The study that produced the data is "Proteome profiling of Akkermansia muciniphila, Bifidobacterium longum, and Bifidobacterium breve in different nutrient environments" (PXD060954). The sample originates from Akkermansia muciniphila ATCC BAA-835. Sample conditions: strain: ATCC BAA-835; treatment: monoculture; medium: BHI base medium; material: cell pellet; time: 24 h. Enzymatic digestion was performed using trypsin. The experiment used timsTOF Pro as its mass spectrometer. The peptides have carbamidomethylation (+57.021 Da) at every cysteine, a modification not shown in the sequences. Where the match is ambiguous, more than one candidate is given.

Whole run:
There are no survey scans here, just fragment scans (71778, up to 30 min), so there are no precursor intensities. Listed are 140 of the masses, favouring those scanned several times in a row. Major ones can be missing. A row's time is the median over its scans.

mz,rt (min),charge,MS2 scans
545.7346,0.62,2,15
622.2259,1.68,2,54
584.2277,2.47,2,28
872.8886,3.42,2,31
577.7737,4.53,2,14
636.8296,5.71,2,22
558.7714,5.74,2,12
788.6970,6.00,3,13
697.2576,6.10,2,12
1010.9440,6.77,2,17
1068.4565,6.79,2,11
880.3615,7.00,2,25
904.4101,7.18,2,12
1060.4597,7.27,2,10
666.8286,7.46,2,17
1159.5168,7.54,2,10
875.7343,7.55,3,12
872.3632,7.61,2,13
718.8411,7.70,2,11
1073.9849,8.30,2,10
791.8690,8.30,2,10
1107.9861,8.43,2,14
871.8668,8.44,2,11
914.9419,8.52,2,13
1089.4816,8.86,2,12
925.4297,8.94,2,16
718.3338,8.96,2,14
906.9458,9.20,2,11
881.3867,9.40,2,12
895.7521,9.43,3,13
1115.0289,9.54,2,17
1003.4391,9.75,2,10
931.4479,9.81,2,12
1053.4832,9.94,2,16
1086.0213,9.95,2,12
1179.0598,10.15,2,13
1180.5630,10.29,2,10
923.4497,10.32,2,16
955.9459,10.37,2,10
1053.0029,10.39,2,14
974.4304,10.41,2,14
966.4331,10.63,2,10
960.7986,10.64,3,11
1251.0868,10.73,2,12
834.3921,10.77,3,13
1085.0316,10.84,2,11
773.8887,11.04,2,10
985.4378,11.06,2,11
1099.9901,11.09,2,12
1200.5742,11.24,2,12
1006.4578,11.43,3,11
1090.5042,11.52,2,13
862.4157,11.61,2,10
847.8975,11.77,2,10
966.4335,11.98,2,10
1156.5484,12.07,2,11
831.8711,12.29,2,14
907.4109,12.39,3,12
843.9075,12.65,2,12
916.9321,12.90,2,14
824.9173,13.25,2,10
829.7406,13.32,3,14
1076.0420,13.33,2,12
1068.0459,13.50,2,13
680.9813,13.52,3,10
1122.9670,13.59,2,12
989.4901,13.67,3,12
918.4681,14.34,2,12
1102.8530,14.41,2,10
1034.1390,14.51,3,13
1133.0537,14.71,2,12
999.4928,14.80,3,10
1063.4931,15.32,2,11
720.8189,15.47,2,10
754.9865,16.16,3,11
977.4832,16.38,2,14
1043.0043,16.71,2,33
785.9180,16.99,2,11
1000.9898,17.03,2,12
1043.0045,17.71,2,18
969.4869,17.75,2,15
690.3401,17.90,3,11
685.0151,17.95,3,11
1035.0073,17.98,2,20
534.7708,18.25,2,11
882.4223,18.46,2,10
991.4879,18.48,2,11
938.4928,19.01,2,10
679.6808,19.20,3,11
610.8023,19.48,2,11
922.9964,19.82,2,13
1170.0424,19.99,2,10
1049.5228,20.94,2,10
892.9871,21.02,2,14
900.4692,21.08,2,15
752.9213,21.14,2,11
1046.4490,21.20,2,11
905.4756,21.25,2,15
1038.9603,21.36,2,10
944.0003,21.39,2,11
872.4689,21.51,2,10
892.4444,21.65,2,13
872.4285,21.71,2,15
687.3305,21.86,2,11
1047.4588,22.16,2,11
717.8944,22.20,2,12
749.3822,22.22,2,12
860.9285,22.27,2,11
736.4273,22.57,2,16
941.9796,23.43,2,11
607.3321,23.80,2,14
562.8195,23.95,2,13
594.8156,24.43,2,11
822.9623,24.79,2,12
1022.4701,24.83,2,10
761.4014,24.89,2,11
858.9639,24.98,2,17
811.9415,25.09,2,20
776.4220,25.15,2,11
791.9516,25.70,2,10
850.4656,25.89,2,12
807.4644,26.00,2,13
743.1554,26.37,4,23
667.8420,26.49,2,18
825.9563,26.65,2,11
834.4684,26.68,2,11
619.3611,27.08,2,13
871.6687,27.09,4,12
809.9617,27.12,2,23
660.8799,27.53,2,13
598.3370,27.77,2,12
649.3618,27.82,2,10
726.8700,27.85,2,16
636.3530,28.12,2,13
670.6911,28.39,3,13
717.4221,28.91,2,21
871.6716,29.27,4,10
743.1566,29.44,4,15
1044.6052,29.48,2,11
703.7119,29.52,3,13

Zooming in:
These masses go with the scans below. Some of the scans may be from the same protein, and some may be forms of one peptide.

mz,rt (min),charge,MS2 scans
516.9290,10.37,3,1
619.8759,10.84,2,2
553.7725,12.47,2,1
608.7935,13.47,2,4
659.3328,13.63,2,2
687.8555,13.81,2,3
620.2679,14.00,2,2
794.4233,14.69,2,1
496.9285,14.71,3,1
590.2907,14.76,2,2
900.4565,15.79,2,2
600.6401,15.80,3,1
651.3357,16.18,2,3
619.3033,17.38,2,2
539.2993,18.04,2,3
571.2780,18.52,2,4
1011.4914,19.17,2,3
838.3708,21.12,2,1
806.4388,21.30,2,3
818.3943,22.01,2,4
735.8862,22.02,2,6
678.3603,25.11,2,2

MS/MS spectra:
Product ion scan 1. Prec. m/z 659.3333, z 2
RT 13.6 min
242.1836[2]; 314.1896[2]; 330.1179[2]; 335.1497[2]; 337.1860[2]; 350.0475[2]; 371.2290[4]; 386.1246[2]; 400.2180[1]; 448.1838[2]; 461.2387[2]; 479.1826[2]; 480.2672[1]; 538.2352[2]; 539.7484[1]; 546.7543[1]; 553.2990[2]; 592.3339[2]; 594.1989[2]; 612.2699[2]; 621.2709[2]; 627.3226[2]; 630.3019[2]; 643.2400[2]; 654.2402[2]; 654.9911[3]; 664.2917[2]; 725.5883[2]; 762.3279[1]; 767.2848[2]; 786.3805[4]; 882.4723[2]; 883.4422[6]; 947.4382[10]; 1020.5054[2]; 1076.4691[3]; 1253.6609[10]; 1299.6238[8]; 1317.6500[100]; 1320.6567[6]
Fragment annotation: 947.4382 y7, 1076.4691 y8, 242.1836 b2, 371.2290 b3, 882.4723 b7, 883.4422 y7-CH4SO
Interpretation: KLEPWIDNM(ox)R
Match confidence: 0.90

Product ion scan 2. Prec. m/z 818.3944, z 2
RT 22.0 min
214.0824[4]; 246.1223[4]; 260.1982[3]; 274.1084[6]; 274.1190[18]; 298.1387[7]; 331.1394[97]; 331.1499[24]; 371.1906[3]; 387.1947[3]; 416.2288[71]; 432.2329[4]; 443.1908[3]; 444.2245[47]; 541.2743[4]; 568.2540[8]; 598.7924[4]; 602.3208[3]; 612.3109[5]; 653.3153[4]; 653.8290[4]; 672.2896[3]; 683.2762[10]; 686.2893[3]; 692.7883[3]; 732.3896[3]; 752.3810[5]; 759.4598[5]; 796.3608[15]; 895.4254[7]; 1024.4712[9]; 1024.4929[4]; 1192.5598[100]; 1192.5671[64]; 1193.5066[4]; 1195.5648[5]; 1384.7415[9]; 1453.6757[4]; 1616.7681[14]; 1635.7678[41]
Fragment annotation: 568.2540 y5, 683.2762 y6, 796.3608 y7, 895.4254 y8, 1024.4712 y9, 1192.5671 y11, 274.1190 b2, 331.1394 b3, 444.2245 b4, 541.2743 b5, 612.3109 b6, 246.1223 a2, 416.2288 a4, 1635.7678 parent, 298.1387 internal-PAE
Interpretation: SWGIPAEVIDCGGFK
Match confidence: 0.99

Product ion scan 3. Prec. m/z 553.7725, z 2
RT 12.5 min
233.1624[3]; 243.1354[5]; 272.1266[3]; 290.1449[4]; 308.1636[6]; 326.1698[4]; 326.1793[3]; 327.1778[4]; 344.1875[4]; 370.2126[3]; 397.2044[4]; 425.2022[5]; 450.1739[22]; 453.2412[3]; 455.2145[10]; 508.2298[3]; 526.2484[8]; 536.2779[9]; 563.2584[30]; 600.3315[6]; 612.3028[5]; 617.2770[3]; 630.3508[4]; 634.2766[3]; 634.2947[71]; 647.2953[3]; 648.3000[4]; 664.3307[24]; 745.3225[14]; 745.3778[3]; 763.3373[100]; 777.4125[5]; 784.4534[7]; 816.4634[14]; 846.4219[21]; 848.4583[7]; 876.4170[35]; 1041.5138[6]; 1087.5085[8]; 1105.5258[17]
Fragment annotation: 536.2779 y4, 664.3307 y5, 777.4125 y6, 848.4583 y7, 600.3315 y5-CH4SO, 647.2953 y5-NH3, 784.4534 y7-CH4SO, 425.2022 b4-H2O
Interpretation: EEALQM(ox)LEK
Match confidence: 0.90
Probably co-isolated: ETIEALCDR [z=2] - 290.1449 y2, 450.1739 y3, 563.2584 y4, 634.2947 y5, 763.3373 y6

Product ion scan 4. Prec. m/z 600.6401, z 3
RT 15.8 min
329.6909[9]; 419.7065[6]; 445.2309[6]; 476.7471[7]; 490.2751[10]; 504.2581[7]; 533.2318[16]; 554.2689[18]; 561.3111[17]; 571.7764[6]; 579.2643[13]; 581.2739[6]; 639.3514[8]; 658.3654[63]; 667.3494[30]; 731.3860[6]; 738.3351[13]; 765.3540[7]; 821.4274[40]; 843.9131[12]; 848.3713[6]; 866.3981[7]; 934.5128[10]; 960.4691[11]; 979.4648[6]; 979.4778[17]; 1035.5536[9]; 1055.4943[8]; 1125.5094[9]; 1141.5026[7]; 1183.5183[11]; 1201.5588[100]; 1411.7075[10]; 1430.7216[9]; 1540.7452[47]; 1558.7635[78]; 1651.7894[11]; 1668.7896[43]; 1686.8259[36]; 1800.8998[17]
Fragment annotation: 490.2751 y4, 561.3111 y5, 658.3654 y6, 329.6909 y6++, 821.4274 y7, 934.5128 y8, 1035.5536 y9, 1558.7635 y13, 1686.8259 y14, 843.9131 y14++, 765.3540 b6, 866.3981 b7, 979.4778 b8, 571.7764 b9++, 1411.7075 y12-H2O, 1540.7452 y13-H2O, 1668.7896 y14-H2O, 848.3713 b7-H2O, 1125.5094 b9-NH3
Interpretation: IQEQEHTLYPAMIAR
Match confidence: 0.99

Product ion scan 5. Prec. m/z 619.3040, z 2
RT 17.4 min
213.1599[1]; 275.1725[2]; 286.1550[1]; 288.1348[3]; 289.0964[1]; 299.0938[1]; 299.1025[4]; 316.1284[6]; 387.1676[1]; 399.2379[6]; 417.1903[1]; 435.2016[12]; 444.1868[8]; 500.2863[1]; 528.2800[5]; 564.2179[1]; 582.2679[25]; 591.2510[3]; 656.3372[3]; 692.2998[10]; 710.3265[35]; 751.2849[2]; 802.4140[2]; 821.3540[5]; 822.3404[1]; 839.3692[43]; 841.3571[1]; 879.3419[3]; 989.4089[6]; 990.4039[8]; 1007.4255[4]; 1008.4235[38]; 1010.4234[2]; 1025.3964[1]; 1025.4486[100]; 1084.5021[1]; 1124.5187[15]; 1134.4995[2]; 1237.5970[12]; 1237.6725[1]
Fragment annotation: 275.1725 y2, 435.2016 y3, 582.2679 y4, 710.3265 y5, 839.3692 y6, 1025.4486 y7, 1124.5187 y8, 213.1599 b2, 399.2379 b3, 528.2800 b4, 656.3372 b5, 417.1903 y3-H2O, 821.3540 y6-H2O, 822.3404 y6-NH3, 1008.4235 y7-NH3, 500.2863 a4, 1237.5970 parent, 286.1550 internal-VW, 288.1348 internal-WE-CO, 289.0964 internal-CQ, 316.1284 internal-WE, 444.1868 internal-WEQ, 564.2179 internal-QFCQ, 591.2510 internal-WEQF
Interpretation: LVWEQFCQK
Match confidence: 0.99

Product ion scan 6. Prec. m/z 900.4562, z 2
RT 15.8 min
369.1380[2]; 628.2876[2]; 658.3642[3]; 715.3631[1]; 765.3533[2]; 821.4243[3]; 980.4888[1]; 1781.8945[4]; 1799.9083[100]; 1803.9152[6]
The same neutral mass as scan 4, in a different charge state and at about the same time. The peaks in common include scan 4's b6, y6 and y7.
Fragment annotation: 658.3642 y6, 821.4243 y7, 715.3631 y12++, 628.2876 b5, 765.3533 b6
Interpretation: IQEQEHTLYPAMIAR
Match confidence: 0.90

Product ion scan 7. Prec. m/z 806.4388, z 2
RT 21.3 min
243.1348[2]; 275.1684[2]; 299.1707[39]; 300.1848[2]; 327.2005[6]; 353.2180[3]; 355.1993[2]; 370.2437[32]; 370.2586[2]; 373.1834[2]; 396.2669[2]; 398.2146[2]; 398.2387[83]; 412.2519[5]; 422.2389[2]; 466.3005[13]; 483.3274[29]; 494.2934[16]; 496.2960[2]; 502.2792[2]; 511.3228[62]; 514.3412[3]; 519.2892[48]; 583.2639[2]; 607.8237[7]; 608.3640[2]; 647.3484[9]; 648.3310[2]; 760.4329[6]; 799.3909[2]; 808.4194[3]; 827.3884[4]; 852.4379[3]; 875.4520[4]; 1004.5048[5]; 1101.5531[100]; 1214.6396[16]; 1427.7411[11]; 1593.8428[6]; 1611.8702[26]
Fragment annotation: 275.1684 y2, 422.2389 y3, 519.2892 y4, 647.3484 y5, 760.4329 y6, 875.4520 y7, 1004.5048 y8, 1101.5531 y9, 1214.6396 y10, 607.8237 y10++, 1427.7411 y12, 299.1707 b3, 398.2387 b4, 511.3228 b5, 852.4379 b8, 494.2934 b5-NH3, 370.2437 a4, 483.3274 a5, 1611.8702 parent, 327.2005 internal-LNV, 373.1834 internal-QPF
Interpretation: ALNVLPEDLQPFQK
Match confidence: 0.99

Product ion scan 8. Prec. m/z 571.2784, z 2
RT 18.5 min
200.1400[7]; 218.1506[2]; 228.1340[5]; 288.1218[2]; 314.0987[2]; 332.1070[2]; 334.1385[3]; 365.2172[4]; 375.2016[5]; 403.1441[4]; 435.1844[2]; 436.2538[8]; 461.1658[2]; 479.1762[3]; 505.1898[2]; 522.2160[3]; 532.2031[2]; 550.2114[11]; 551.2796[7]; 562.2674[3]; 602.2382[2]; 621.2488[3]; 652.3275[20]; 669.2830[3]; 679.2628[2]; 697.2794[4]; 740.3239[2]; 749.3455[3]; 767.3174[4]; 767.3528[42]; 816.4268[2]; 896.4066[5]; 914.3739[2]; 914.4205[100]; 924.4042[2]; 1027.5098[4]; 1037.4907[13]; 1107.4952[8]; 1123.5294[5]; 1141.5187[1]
Fragment annotation: 218.1506 y2, 365.2172 y3, 436.2538 y4, 551.2796 y5, 652.3275 y6, 767.3528 y7, 914.4205 y8, 1027.5098 y9, 228.1340 b2, 375.2016 b3, 924.4042 b8, 749.3455 y7-H2O, 896.4066 y8-H2O, 200.1400 a2, 562.2674 parent-H2O++, 314.0987 internal-DTD-H2O, 332.1070 internal-DTD, 334.1385 internal-DAF, 403.1441 internal-DTDA, 435.1844 internal-TDAF, 479.1762 internal-FDTD
Interpretation: NIFDTDAFAK
Match confidence: 0.99

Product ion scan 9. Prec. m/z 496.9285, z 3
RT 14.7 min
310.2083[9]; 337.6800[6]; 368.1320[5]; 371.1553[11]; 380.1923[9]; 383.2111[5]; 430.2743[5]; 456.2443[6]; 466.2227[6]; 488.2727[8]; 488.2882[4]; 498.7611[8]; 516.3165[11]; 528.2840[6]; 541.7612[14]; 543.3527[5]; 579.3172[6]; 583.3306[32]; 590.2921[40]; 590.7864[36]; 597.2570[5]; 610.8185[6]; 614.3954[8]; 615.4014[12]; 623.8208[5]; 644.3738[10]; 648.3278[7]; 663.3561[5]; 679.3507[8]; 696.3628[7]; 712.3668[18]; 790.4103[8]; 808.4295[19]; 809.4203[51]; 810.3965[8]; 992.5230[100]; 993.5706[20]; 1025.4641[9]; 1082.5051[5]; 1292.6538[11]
Fragment annotation: 383.2111 y3, 583.3306 y5, 712.3668 y6, 809.4203 y7, 1082.5051 y10, 541.7612 y10++, 590.2921 y11++, 1292.6538 y12, 696.3628 y13++, 310.2083 b3, 579.3172 b6, 371.1553 internal-PGDT
Interpretation: PVLPGDTPESLHAR
Match confidence: 0.99

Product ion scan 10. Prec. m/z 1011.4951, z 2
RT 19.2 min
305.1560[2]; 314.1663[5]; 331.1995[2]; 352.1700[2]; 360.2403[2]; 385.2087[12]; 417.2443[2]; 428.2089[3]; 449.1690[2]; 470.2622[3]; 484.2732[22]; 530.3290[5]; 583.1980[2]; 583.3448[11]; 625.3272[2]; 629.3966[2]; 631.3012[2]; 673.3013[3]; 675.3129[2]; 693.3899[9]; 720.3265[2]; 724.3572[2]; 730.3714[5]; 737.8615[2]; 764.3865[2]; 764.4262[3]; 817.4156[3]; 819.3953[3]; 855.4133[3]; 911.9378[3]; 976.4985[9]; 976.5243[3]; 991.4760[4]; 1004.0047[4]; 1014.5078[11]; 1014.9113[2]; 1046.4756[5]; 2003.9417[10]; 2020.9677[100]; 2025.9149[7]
Fragment annotation: 417.2443 y3, 530.3290 y4, 693.3899 y5, 764.4262 y6, 976.4985 y8, 720.3265 y12++, 819.3953 y14++, 314.1663 b3, 385.2087 b4, 484.2732 b5, 583.3448 b6, 730.3714 b7, 817.4156 b8, 1046.4756 b10, 449.1690 internal-VM(ox)SD
Interpretation: AEIAVVM(ox)SDNPDAYILER
Match confidence: 0.99

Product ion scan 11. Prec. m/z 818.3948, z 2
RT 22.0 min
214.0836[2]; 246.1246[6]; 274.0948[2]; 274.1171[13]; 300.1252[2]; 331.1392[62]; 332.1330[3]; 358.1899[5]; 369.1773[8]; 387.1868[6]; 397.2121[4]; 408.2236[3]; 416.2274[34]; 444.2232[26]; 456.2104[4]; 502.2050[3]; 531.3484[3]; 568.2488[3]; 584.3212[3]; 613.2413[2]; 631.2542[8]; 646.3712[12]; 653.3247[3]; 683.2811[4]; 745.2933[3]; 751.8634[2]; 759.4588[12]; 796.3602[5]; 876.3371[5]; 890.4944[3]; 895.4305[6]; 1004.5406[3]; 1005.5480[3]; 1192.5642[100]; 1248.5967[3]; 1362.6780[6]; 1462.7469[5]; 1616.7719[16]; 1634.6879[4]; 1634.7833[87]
The same precursor as scan 2 and at about the same time. The peaks in common include scan 2's b2, b3, b4, y5, y6, y7, y8 and y11.
Fragment annotation: 408.2236 y4, 568.2488 y5, 683.2811 y6, 796.3602 y7, 895.4305 y8, 1192.5642 y11, 653.3247 y12++, 1362.6780 y13, 274.1171 b2, 331.1392 b3, 444.2232 b4, 246.1246 a2, 416.2274 a4
Interpretation: SWGIPAEVIDCGGFK
Match confidence: 0.99

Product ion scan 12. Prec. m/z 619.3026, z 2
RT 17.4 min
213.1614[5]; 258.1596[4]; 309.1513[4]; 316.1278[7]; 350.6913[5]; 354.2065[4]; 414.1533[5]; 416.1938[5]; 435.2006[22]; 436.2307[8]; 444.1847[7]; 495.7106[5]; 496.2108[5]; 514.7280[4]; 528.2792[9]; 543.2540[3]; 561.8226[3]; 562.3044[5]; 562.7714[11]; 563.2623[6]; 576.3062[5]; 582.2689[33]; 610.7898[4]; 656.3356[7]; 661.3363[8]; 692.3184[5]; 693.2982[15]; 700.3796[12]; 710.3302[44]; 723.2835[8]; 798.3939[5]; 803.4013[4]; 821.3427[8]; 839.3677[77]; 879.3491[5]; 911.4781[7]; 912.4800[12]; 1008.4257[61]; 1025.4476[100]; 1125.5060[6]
Same precursor as scan 5 and at about the same time. Shared peaks include scan 5's b2, b4, b5, y3, y4, y5, y6 and y7.
Fragment annotation: 435.2006 y3, 582.2689 y4, 710.3302 y5, 839.3677 y6, 1025.4476 y7, 562.7714 y8++, 213.1614 b2, 528.2792 b4, 656.3356 b5, 803.4013 b6, 693.2982 y5-NH3, 1008.4257 y7-NH3, 610.7898 parent-NH3++, 316.1278 internal-WE, 444.1847 internal-WEQ, 543.2540 internal-VWEQ
Interpretation: LVWEQFCQK
Match confidence: 0.99

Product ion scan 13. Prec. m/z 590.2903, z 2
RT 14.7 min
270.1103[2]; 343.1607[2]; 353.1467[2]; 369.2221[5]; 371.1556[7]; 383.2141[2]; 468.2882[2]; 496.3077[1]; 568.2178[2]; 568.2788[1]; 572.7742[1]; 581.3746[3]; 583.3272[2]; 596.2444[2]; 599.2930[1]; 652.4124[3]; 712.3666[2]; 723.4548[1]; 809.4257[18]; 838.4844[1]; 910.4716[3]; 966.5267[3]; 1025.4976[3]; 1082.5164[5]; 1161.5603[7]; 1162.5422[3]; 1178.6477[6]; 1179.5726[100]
Against scan 9, the neutral mass is about 309.20 Da lighter. The peaks in common include that scan's y3, y5, y6, y7 and y10.
Fragment annotation: 383.2141 y3, 583.3272 y5, 712.3666 y6, 809.4257 y7, 910.4716 y8, 1025.4976 y9, 1082.5164 y10, 270.1103 b3, 371.1556 b4, 353.1467 b4-H2O, 343.1607 a4, 1179.5726 parent
Interpretation: PGDTPESLHAR
Match confidence: 0.99

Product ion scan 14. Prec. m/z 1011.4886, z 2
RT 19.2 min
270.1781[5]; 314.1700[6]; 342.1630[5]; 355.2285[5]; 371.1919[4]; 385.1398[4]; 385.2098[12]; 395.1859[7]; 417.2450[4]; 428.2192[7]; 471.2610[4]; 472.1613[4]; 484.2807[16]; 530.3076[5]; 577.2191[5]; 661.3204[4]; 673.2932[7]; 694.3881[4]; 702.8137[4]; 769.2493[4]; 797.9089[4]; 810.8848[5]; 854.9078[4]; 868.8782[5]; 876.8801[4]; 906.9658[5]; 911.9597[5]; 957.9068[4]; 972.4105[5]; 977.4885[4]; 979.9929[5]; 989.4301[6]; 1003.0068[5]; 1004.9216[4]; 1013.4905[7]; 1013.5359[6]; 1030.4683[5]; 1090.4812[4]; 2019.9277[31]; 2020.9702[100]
Same precursor as scan 10 and at about the same time. Shared peaks include that scan's b3, b4, b5 and y3.
Fragment annotation: 417.2450 y3, 854.9078 y15++, 314.1700 b3, 385.2098 b4, 484.2807 b5, 810.8848 y14-NH3++
Interpretation: AEIAVVM(ox)SDNPDAYILER
Match confidence: 0.60

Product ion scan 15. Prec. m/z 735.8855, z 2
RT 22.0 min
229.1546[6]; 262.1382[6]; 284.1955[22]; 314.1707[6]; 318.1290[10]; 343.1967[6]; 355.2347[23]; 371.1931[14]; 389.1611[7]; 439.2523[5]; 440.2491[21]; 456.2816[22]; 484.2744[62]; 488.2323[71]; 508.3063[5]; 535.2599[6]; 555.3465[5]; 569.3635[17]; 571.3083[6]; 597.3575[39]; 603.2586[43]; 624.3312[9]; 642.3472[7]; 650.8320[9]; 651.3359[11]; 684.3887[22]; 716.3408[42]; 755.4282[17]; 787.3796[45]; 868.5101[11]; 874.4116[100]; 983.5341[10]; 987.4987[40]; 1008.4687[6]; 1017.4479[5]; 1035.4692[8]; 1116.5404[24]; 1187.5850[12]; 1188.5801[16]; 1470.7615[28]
Fragment annotation: 262.1382 y2, 488.2323 y4, 603.2586 y5, 716.3408 y6, 787.3796 y7, 874.4116 y8, 987.4987 y9, 1116.5404 y10, 650.8320 y12++, 284.1955 b3, 355.2347 b4, 484.2744 b5, 597.3575 b6, 684.3887 b7, 755.4282 b8, 868.5101 b9, 983.5341 b10, 456.2816 a5, 569.3635 a6, 1470.7615 parent, 314.1707 internal-IAE, 651.3359 y12++ isotope
Interpretation: GLIAEISALDPEDK
Match confidence: 0.99

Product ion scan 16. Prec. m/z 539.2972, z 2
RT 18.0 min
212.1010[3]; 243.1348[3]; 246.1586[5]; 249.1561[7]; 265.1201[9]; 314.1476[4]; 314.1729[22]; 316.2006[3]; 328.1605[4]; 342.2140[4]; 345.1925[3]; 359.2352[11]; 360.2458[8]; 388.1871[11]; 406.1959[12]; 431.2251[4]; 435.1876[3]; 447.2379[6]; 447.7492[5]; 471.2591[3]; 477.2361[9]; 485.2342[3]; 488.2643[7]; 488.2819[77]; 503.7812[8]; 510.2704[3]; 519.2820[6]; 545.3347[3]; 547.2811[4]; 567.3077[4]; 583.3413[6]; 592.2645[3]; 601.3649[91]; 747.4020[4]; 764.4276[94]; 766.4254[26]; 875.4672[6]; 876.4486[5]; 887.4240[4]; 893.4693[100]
Fragment annotation: 246.1586 y2, 359.2352 y3, 488.2819 y4, 601.3649 y5, 764.4276 y6, 893.4693 y7, 447.2379 y7++, 503.7812 y8++, 314.1729 b3, 477.2361 b4, 342.2140 y3-NH3, 471.2591 y4-NH3, 747.4020 y6-NH3, 875.4672 y7-H2O, 876.4486 y7-NH3, 243.1348 internal-LE, 388.1871 internal-LEY-H2O, 406.1959 internal-LEY, 519.2820 internal-LEYL
Interpretation: ALEYLEIAR
Match confidence: 0.99

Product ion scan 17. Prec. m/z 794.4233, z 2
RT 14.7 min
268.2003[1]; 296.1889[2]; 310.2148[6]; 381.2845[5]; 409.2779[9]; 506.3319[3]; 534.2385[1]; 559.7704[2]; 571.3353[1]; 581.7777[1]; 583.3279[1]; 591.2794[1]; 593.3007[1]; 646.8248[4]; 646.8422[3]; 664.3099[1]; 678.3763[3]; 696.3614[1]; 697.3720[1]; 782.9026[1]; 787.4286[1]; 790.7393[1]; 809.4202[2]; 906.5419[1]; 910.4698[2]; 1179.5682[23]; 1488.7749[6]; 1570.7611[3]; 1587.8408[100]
Against scan 9, the neutral mass is about 99.07 Da heavier. The peaks in common include scan 9's y5, y7 and y13++. Shifted by that mass: that scan's b3 to 409.2779 (b4 here), b6 to 678.3763 (b7 here).
Fragment annotation: 583.3279 y5, 809.4202 y7, 910.4698 y8, 1179.5682 y11, 646.8248 y12++, 696.3614 y13++, 1488.7749 y14, 409.2779 b4, 506.3319 b5, 678.3763 b7, 581.7777 y11-NH3++, 268.2003 a3, 381.2845 a4, 1587.8408 parent
Interpretation: VPVLPGDTPESLHAR
Match confidence: 0.99

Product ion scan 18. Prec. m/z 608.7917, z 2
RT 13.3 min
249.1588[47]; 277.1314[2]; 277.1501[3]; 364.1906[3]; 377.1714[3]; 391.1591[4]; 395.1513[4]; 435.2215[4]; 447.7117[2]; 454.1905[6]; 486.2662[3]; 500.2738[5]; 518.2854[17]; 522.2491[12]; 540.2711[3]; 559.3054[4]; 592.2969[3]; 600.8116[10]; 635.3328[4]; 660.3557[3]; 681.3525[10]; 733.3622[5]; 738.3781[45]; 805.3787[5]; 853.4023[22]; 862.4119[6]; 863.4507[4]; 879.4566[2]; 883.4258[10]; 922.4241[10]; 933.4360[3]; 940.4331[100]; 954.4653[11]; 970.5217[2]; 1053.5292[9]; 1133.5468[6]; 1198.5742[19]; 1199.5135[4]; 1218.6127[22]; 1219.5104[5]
Fragment annotation: 518.2854 y4, 681.3525 y5, 738.3781 y6, 853.4023 y7, 940.4331 y8, 1053.5292 y9, 277.1501 b2, 364.1906 b3, 500.2738 y4-H2O, 922.4241 y8-H2O, 249.1588 a2, 435.2215 internal-GYTL
Interpretation: YISDGYTLER
Match confidence: 0.99

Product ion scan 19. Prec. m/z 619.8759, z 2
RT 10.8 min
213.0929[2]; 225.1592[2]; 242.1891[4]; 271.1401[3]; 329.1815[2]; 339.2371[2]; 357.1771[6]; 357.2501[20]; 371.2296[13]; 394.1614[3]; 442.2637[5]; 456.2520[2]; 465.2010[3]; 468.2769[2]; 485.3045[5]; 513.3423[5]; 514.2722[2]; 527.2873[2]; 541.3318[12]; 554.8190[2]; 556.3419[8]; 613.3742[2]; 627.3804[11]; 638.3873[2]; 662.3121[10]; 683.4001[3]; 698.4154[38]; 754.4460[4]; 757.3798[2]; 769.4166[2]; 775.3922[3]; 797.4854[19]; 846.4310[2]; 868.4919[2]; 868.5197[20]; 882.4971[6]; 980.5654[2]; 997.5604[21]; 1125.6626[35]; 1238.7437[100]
Fragment annotation: 357.2501 y3, 485.3045 y4, 556.3419 y5, 627.3804 y6, 698.4154 y7, 797.4854 y8, 868.5197 y9, 997.5604 y10, 1125.6626 y11, 242.1891 b2, 371.2296 b3, 442.2637 b4, 541.3318 b5, 683.4001 b7, 754.4460 b8, 882.4971 b9, 339.2371 y3-H2O, 468.2769 y4-NH3, 554.8190 y11-NH3++, 225.1592 b2-NH3, 1238.7437 parent, 271.1401 internal-AAQ, 329.1815 internal-KEA
Interpretation: LKEAVAAAQPLK
Match confidence: 0.99

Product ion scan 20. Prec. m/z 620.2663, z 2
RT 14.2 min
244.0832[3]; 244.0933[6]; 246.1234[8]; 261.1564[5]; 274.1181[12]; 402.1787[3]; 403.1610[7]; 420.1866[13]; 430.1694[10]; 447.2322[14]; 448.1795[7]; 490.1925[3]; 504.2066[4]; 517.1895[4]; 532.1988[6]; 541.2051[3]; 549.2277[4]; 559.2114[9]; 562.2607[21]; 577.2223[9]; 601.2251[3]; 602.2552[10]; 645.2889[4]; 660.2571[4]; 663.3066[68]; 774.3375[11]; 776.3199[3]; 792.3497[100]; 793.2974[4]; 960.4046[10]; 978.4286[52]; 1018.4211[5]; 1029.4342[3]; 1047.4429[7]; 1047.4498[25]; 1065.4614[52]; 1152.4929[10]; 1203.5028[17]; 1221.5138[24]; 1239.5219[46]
Fragment annotation: 261.1564 y2, 447.2322 y3, 562.2607 y4, 663.3066 y5, 792.3497 y6, 978.4286 y7, 1065.4614 y8, 1152.4929 y9, 448.1795 b4, 577.2223 b5, 793.2974 b7, 774.3375 y6-H2O, 1047.4498 y8-H2O, 244.0933 b3-H2O, 430.1694 b4-H2O, 559.2114 b5-H2O, 660.2571 b6-H2O, 420.1866 a4, 549.2277 a5, 1239.5219 parent, 246.1234 internal-SW-CO, 274.1181 internal-SW, 403.1610 internal-SWE, 490.1925 internal-SSWE, 504.2066 internal-SWET, 532.1988 internal-WETD
Interpretation: SSSWETDWNK
Match confidence: 0.99

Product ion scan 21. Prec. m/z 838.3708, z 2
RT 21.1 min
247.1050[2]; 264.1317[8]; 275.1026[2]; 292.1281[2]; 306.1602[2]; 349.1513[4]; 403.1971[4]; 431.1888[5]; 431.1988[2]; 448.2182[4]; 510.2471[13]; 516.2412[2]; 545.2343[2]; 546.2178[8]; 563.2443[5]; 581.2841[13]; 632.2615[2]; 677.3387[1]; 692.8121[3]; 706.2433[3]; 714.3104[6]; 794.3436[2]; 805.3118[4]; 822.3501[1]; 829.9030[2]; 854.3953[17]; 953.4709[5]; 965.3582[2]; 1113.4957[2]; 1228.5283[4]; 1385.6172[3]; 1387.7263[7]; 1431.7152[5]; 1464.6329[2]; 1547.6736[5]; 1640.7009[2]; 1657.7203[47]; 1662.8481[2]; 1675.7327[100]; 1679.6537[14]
Fragment annotation: 306.1602 y2, 510.2471 y4, 581.2841 y5, 854.3953 y7, 953.4709 y8, 1113.4957 y9, 1228.5283 y10, 692.8121 y12++, 1547.6736 y13, 292.1281 b2, 349.1513 b3, 448.2182 b4, 563.2443 b5, 822.3501 b7, 677.3387 y6-NH3, 275.1026 b2-NH3, 431.1888 b4-NH3, 545.2343 b5-H2O, 546.2178 b5-NH3, 706.2433 b6-NH3, 805.3118 b7-NH3, 965.3582 b8-NH3, 264.1317 a2, 794.3436 a7, 1675.7327 parent
Interpretation: QYGVDCVCLAGFMR
Match confidence: 0.99

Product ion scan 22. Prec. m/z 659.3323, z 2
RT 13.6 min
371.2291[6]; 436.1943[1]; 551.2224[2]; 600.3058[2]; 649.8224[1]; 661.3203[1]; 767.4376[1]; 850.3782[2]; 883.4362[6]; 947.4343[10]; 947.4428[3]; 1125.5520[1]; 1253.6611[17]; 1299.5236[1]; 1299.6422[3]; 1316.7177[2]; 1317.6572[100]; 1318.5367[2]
Fragment annotation: 436.1943 y3, 551.2224 y4, 850.3782 y6, 947.4428 y7, 371.2291 b3, 767.4376 b6, 600.3058 y5-CH4SO, 883.4362 y7-CH4SO, 1125.5520 b9-H2O, 1317.6572 parent
Interpretation: KLEPWIDNM(ox)R
Match confidence: 0.90

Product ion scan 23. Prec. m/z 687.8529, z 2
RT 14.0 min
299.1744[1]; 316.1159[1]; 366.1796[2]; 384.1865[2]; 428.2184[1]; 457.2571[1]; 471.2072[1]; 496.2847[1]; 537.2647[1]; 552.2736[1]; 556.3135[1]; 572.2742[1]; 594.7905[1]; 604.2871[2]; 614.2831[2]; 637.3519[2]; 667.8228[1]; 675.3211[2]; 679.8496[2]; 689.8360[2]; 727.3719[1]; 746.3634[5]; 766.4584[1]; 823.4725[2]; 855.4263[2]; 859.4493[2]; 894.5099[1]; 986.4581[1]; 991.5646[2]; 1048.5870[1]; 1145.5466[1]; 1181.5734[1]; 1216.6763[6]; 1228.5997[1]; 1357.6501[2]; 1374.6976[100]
Fragment annotation: 614.2831 b6, 727.3719 b7, 855.4263 b8, 428.2184 b8++, 986.4581 b9, 1228.5997 b11, 537.2647 y9-NH3++, 1374.6976 parent
Interpretation: AGREEALQMLEK
Match confidence: 0.90

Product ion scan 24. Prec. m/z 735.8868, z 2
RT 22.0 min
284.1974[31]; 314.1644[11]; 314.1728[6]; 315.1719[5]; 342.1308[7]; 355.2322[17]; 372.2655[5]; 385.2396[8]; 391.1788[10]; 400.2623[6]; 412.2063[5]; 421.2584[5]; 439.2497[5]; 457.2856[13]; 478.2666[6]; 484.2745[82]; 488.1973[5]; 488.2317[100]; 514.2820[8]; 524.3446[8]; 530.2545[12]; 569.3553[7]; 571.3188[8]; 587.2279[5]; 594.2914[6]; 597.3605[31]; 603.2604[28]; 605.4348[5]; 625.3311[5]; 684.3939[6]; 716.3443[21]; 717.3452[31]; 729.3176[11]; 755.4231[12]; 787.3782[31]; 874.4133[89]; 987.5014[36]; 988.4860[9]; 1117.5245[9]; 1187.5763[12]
The same precursor as scan 15 and at about the same time. The peaks in common include scan 15's b7, b8, y4, y5, y6, y7, y8 and y9.
Fragment annotation: 391.1788 y3, 488.2317 y4, 603.2604 y5, 716.3443 y6, 787.3782 y7, 874.4133 y8, 987.5014 y9, 1187.5763 y11, 594.2914 y11++, 284.1974 b3, 355.2322 b4, 484.2745 b5, 597.3605 b6, 684.3939 b7, 755.4231 b8, 314.1728 internal-IAE, 342.1308 internal-DPE
Interpretation: GLIAEISALDPEDK
Match confidence: 0.99

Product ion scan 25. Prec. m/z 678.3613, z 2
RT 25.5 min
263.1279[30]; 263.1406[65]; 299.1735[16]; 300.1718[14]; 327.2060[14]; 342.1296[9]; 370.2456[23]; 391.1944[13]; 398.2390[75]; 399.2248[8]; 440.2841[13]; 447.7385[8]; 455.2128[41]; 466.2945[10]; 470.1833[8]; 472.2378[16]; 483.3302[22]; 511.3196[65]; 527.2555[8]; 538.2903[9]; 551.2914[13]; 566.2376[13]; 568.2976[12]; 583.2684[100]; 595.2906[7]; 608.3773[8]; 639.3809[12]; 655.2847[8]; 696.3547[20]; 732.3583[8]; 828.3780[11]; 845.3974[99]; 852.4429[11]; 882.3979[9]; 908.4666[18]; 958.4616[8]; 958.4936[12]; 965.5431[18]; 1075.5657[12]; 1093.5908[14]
Relative to scan 7, this peptide measures about 256.15 Da lighter. Shared peaks include scan 7's b3, b4, b5 and b8. Moved by the same mass: that scan's y4 to 263.1406 (y2 here), y5 to 391.1944 (y3 here), y9 to 845.3974 (y7 here), y10 to 958.4936 (y8 here).
Fragment annotation: 263.1406 y2, 391.1944 y3, 845.3974 y7, 958.4936 y8, 299.1735 b3, 398.2390 b4, 511.3196 b5, 608.3773 b6, 852.4429 b8, 965.5431 b9, 1093.5908 b10, 828.3780 y7-NH3, 1075.5657 b10-H2O, 370.2456 a4, 483.3302 a5, 342.1296 internal-PED, 440.2841 internal-LNVL, 455.2128 internal-LPED, 583.2684 internal-PEDLQ
Interpretation: ALNVLPEDLQPF
Match confidence: 0.99

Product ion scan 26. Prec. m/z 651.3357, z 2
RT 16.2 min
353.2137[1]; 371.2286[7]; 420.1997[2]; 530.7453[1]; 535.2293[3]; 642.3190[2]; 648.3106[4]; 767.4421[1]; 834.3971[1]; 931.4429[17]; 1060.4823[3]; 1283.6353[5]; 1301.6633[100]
Relative to scan 22, the neutral mass is about 15.99 Da lighter. Shared peaks include scan 22's b3 and b6. Shifted by that mass: that scan's y3 to 420.1997, y4 to 535.2293, y6 to 834.3971, y7 to 931.4429.
Fragment annotation: 420.1997 y3, 535.2293 y4, 648.3106 y5, 834.3971 y6, 931.4429 y7, 1060.4823 y8, 530.7453 y8++, 371.2286 b3, 767.4421 b6, 353.2137 b3-H2O, 1301.6633 parent
Interpretation: KLEPWIDNMR
Match confidence: 0.99

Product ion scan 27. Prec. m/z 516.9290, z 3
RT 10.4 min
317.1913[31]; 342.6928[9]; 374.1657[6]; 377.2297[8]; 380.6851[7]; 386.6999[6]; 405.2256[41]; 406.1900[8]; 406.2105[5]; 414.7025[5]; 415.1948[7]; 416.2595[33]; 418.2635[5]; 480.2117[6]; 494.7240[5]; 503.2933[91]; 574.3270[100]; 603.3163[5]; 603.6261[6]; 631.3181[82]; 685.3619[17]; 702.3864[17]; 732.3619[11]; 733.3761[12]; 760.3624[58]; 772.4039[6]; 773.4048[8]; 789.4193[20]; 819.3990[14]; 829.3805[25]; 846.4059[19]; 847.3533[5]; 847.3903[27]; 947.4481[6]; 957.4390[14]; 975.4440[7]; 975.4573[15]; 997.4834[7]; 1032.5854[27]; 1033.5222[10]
Fragment annotation: 317.1913 y3, 416.2595 y4, 503.2933 y5, 574.3270 y6, 702.3864 y7, 789.4193 y8, 405.2256 b3, 631.3181 b5, 760.3624 b6, 380.6851 b6++, 847.3903 b7, 975.4573 b8, 685.3619 y7-NH3, 342.6928 y7-H2O++, 772.4039 y8-NH3, 386.6999 y8-NH3++, 829.3805 b7-H2O, 415.1948 b7-H2O++, 957.4390 b8-H2O, 377.2297 a3, 732.3619 a6, 819.3990 a7, 374.1657 internal-SQAS
Interpretation: TRFPEESQASVAAR
Match confidence: 0.99

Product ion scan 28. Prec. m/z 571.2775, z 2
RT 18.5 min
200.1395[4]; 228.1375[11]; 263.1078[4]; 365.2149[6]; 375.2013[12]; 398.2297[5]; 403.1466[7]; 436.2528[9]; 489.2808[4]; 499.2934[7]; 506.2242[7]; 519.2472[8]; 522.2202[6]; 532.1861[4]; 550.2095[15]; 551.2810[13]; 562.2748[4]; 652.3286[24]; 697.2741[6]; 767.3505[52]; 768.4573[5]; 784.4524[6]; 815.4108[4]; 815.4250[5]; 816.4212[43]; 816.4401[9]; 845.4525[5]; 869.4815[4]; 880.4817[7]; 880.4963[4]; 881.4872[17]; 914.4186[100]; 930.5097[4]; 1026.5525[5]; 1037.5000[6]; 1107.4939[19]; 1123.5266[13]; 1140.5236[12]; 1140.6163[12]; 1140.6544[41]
Same precursor as scan 8 and at about the same time. The peaks in common include scan 8's b2, b3, y3, y4, y5, y6, y7 and y8.
Fragment annotation: 365.2149 y3, 436.2528 y4, 551.2810 y5, 652.3286 y6, 767.3505 y7, 914.4186 y8, 228.1375 b2, 375.2013 b3, 200.1395 a2, 562.2748 parent-H2O++, 403.1466 internal-DTDA
Interpretation: NIFDTDAFAK
Match confidence: 0.99

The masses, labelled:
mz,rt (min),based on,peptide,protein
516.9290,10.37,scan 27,TRFPEESQASVAAR,purN
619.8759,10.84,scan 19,LKEAVAAAQPLK,Thioredoxin domain (B2UN47)
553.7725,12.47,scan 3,EEALQM(ox)LEK,Thioredoxin domain (B2UN47)
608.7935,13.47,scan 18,YISDGYTLER,Thioredoxin domain (B2UN47)
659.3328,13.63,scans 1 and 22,KLEPWIDNM(ox)R,Thioredoxin domain (B2UN47)
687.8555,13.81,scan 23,AGREEALQMLEK,Thioredoxin domain (B2UN47)
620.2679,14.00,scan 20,SSSWETDWNK,Thioredoxin domain (B2UN47)
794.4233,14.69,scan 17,VPVLPGDTPESLHAR,purN
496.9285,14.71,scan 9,PVLPGDTPESLHAR,purN
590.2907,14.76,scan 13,PGDTPESLHAR,purN
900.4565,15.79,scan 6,IQEQEHTLYPAMIAR,purN
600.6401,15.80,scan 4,IQEQEHTLYPAMIAR,purN
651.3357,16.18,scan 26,KLEPWIDNMR,Thioredoxin domain (B2UN47)
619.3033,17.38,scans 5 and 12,LVWEQFCQK,Thioredoxin domain (B2UN47)
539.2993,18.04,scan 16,ALEYLEIAR,Thioredoxin domain (B2UN47)
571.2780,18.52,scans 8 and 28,NIFDTDAFAK,Thioredoxin domain (B2UN47)
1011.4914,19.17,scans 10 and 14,AEIAVVM(ox)SDNPDAYILER,purN
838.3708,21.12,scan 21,QYGVDCVCLAGFMR,purN
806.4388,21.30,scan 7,ALNVLPEDLQPFQK,Thioredoxin domain (B2UN47)
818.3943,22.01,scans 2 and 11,SWGIPAEVIDCGGFK,purN
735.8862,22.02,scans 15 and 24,GLIAEISALDPEDK,Thioredoxin domain (B2UN47)
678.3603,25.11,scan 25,ALNVLPEDLQPF,Thioredoxin domain (B2UN47)

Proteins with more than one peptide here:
- Scans 1, 3, 5, 7, 8, 12, 15, 16, 18, 19, 20, 22, 23, 24, 25, 26 and 28: 12 peptides of Thioredoxin domain (Amuc_1841, B2UN47). These scans cover residues 23-32, 63-72, 153-164, 175-202, 220-228, 240-251, 265-274, 279-287 and 298-307 of its 314 residues.
- Scans 2, 4, 6, 9, 10, 11, 13, 17, 21 and 27: 8 peptides of Phosphoribosylglycinamide formyltransferase (purN, B2URM1). These scans cover residues 32-49, 52-80, 83-96 and 160-189 of its 195 residues. Scan 14 may belong here too.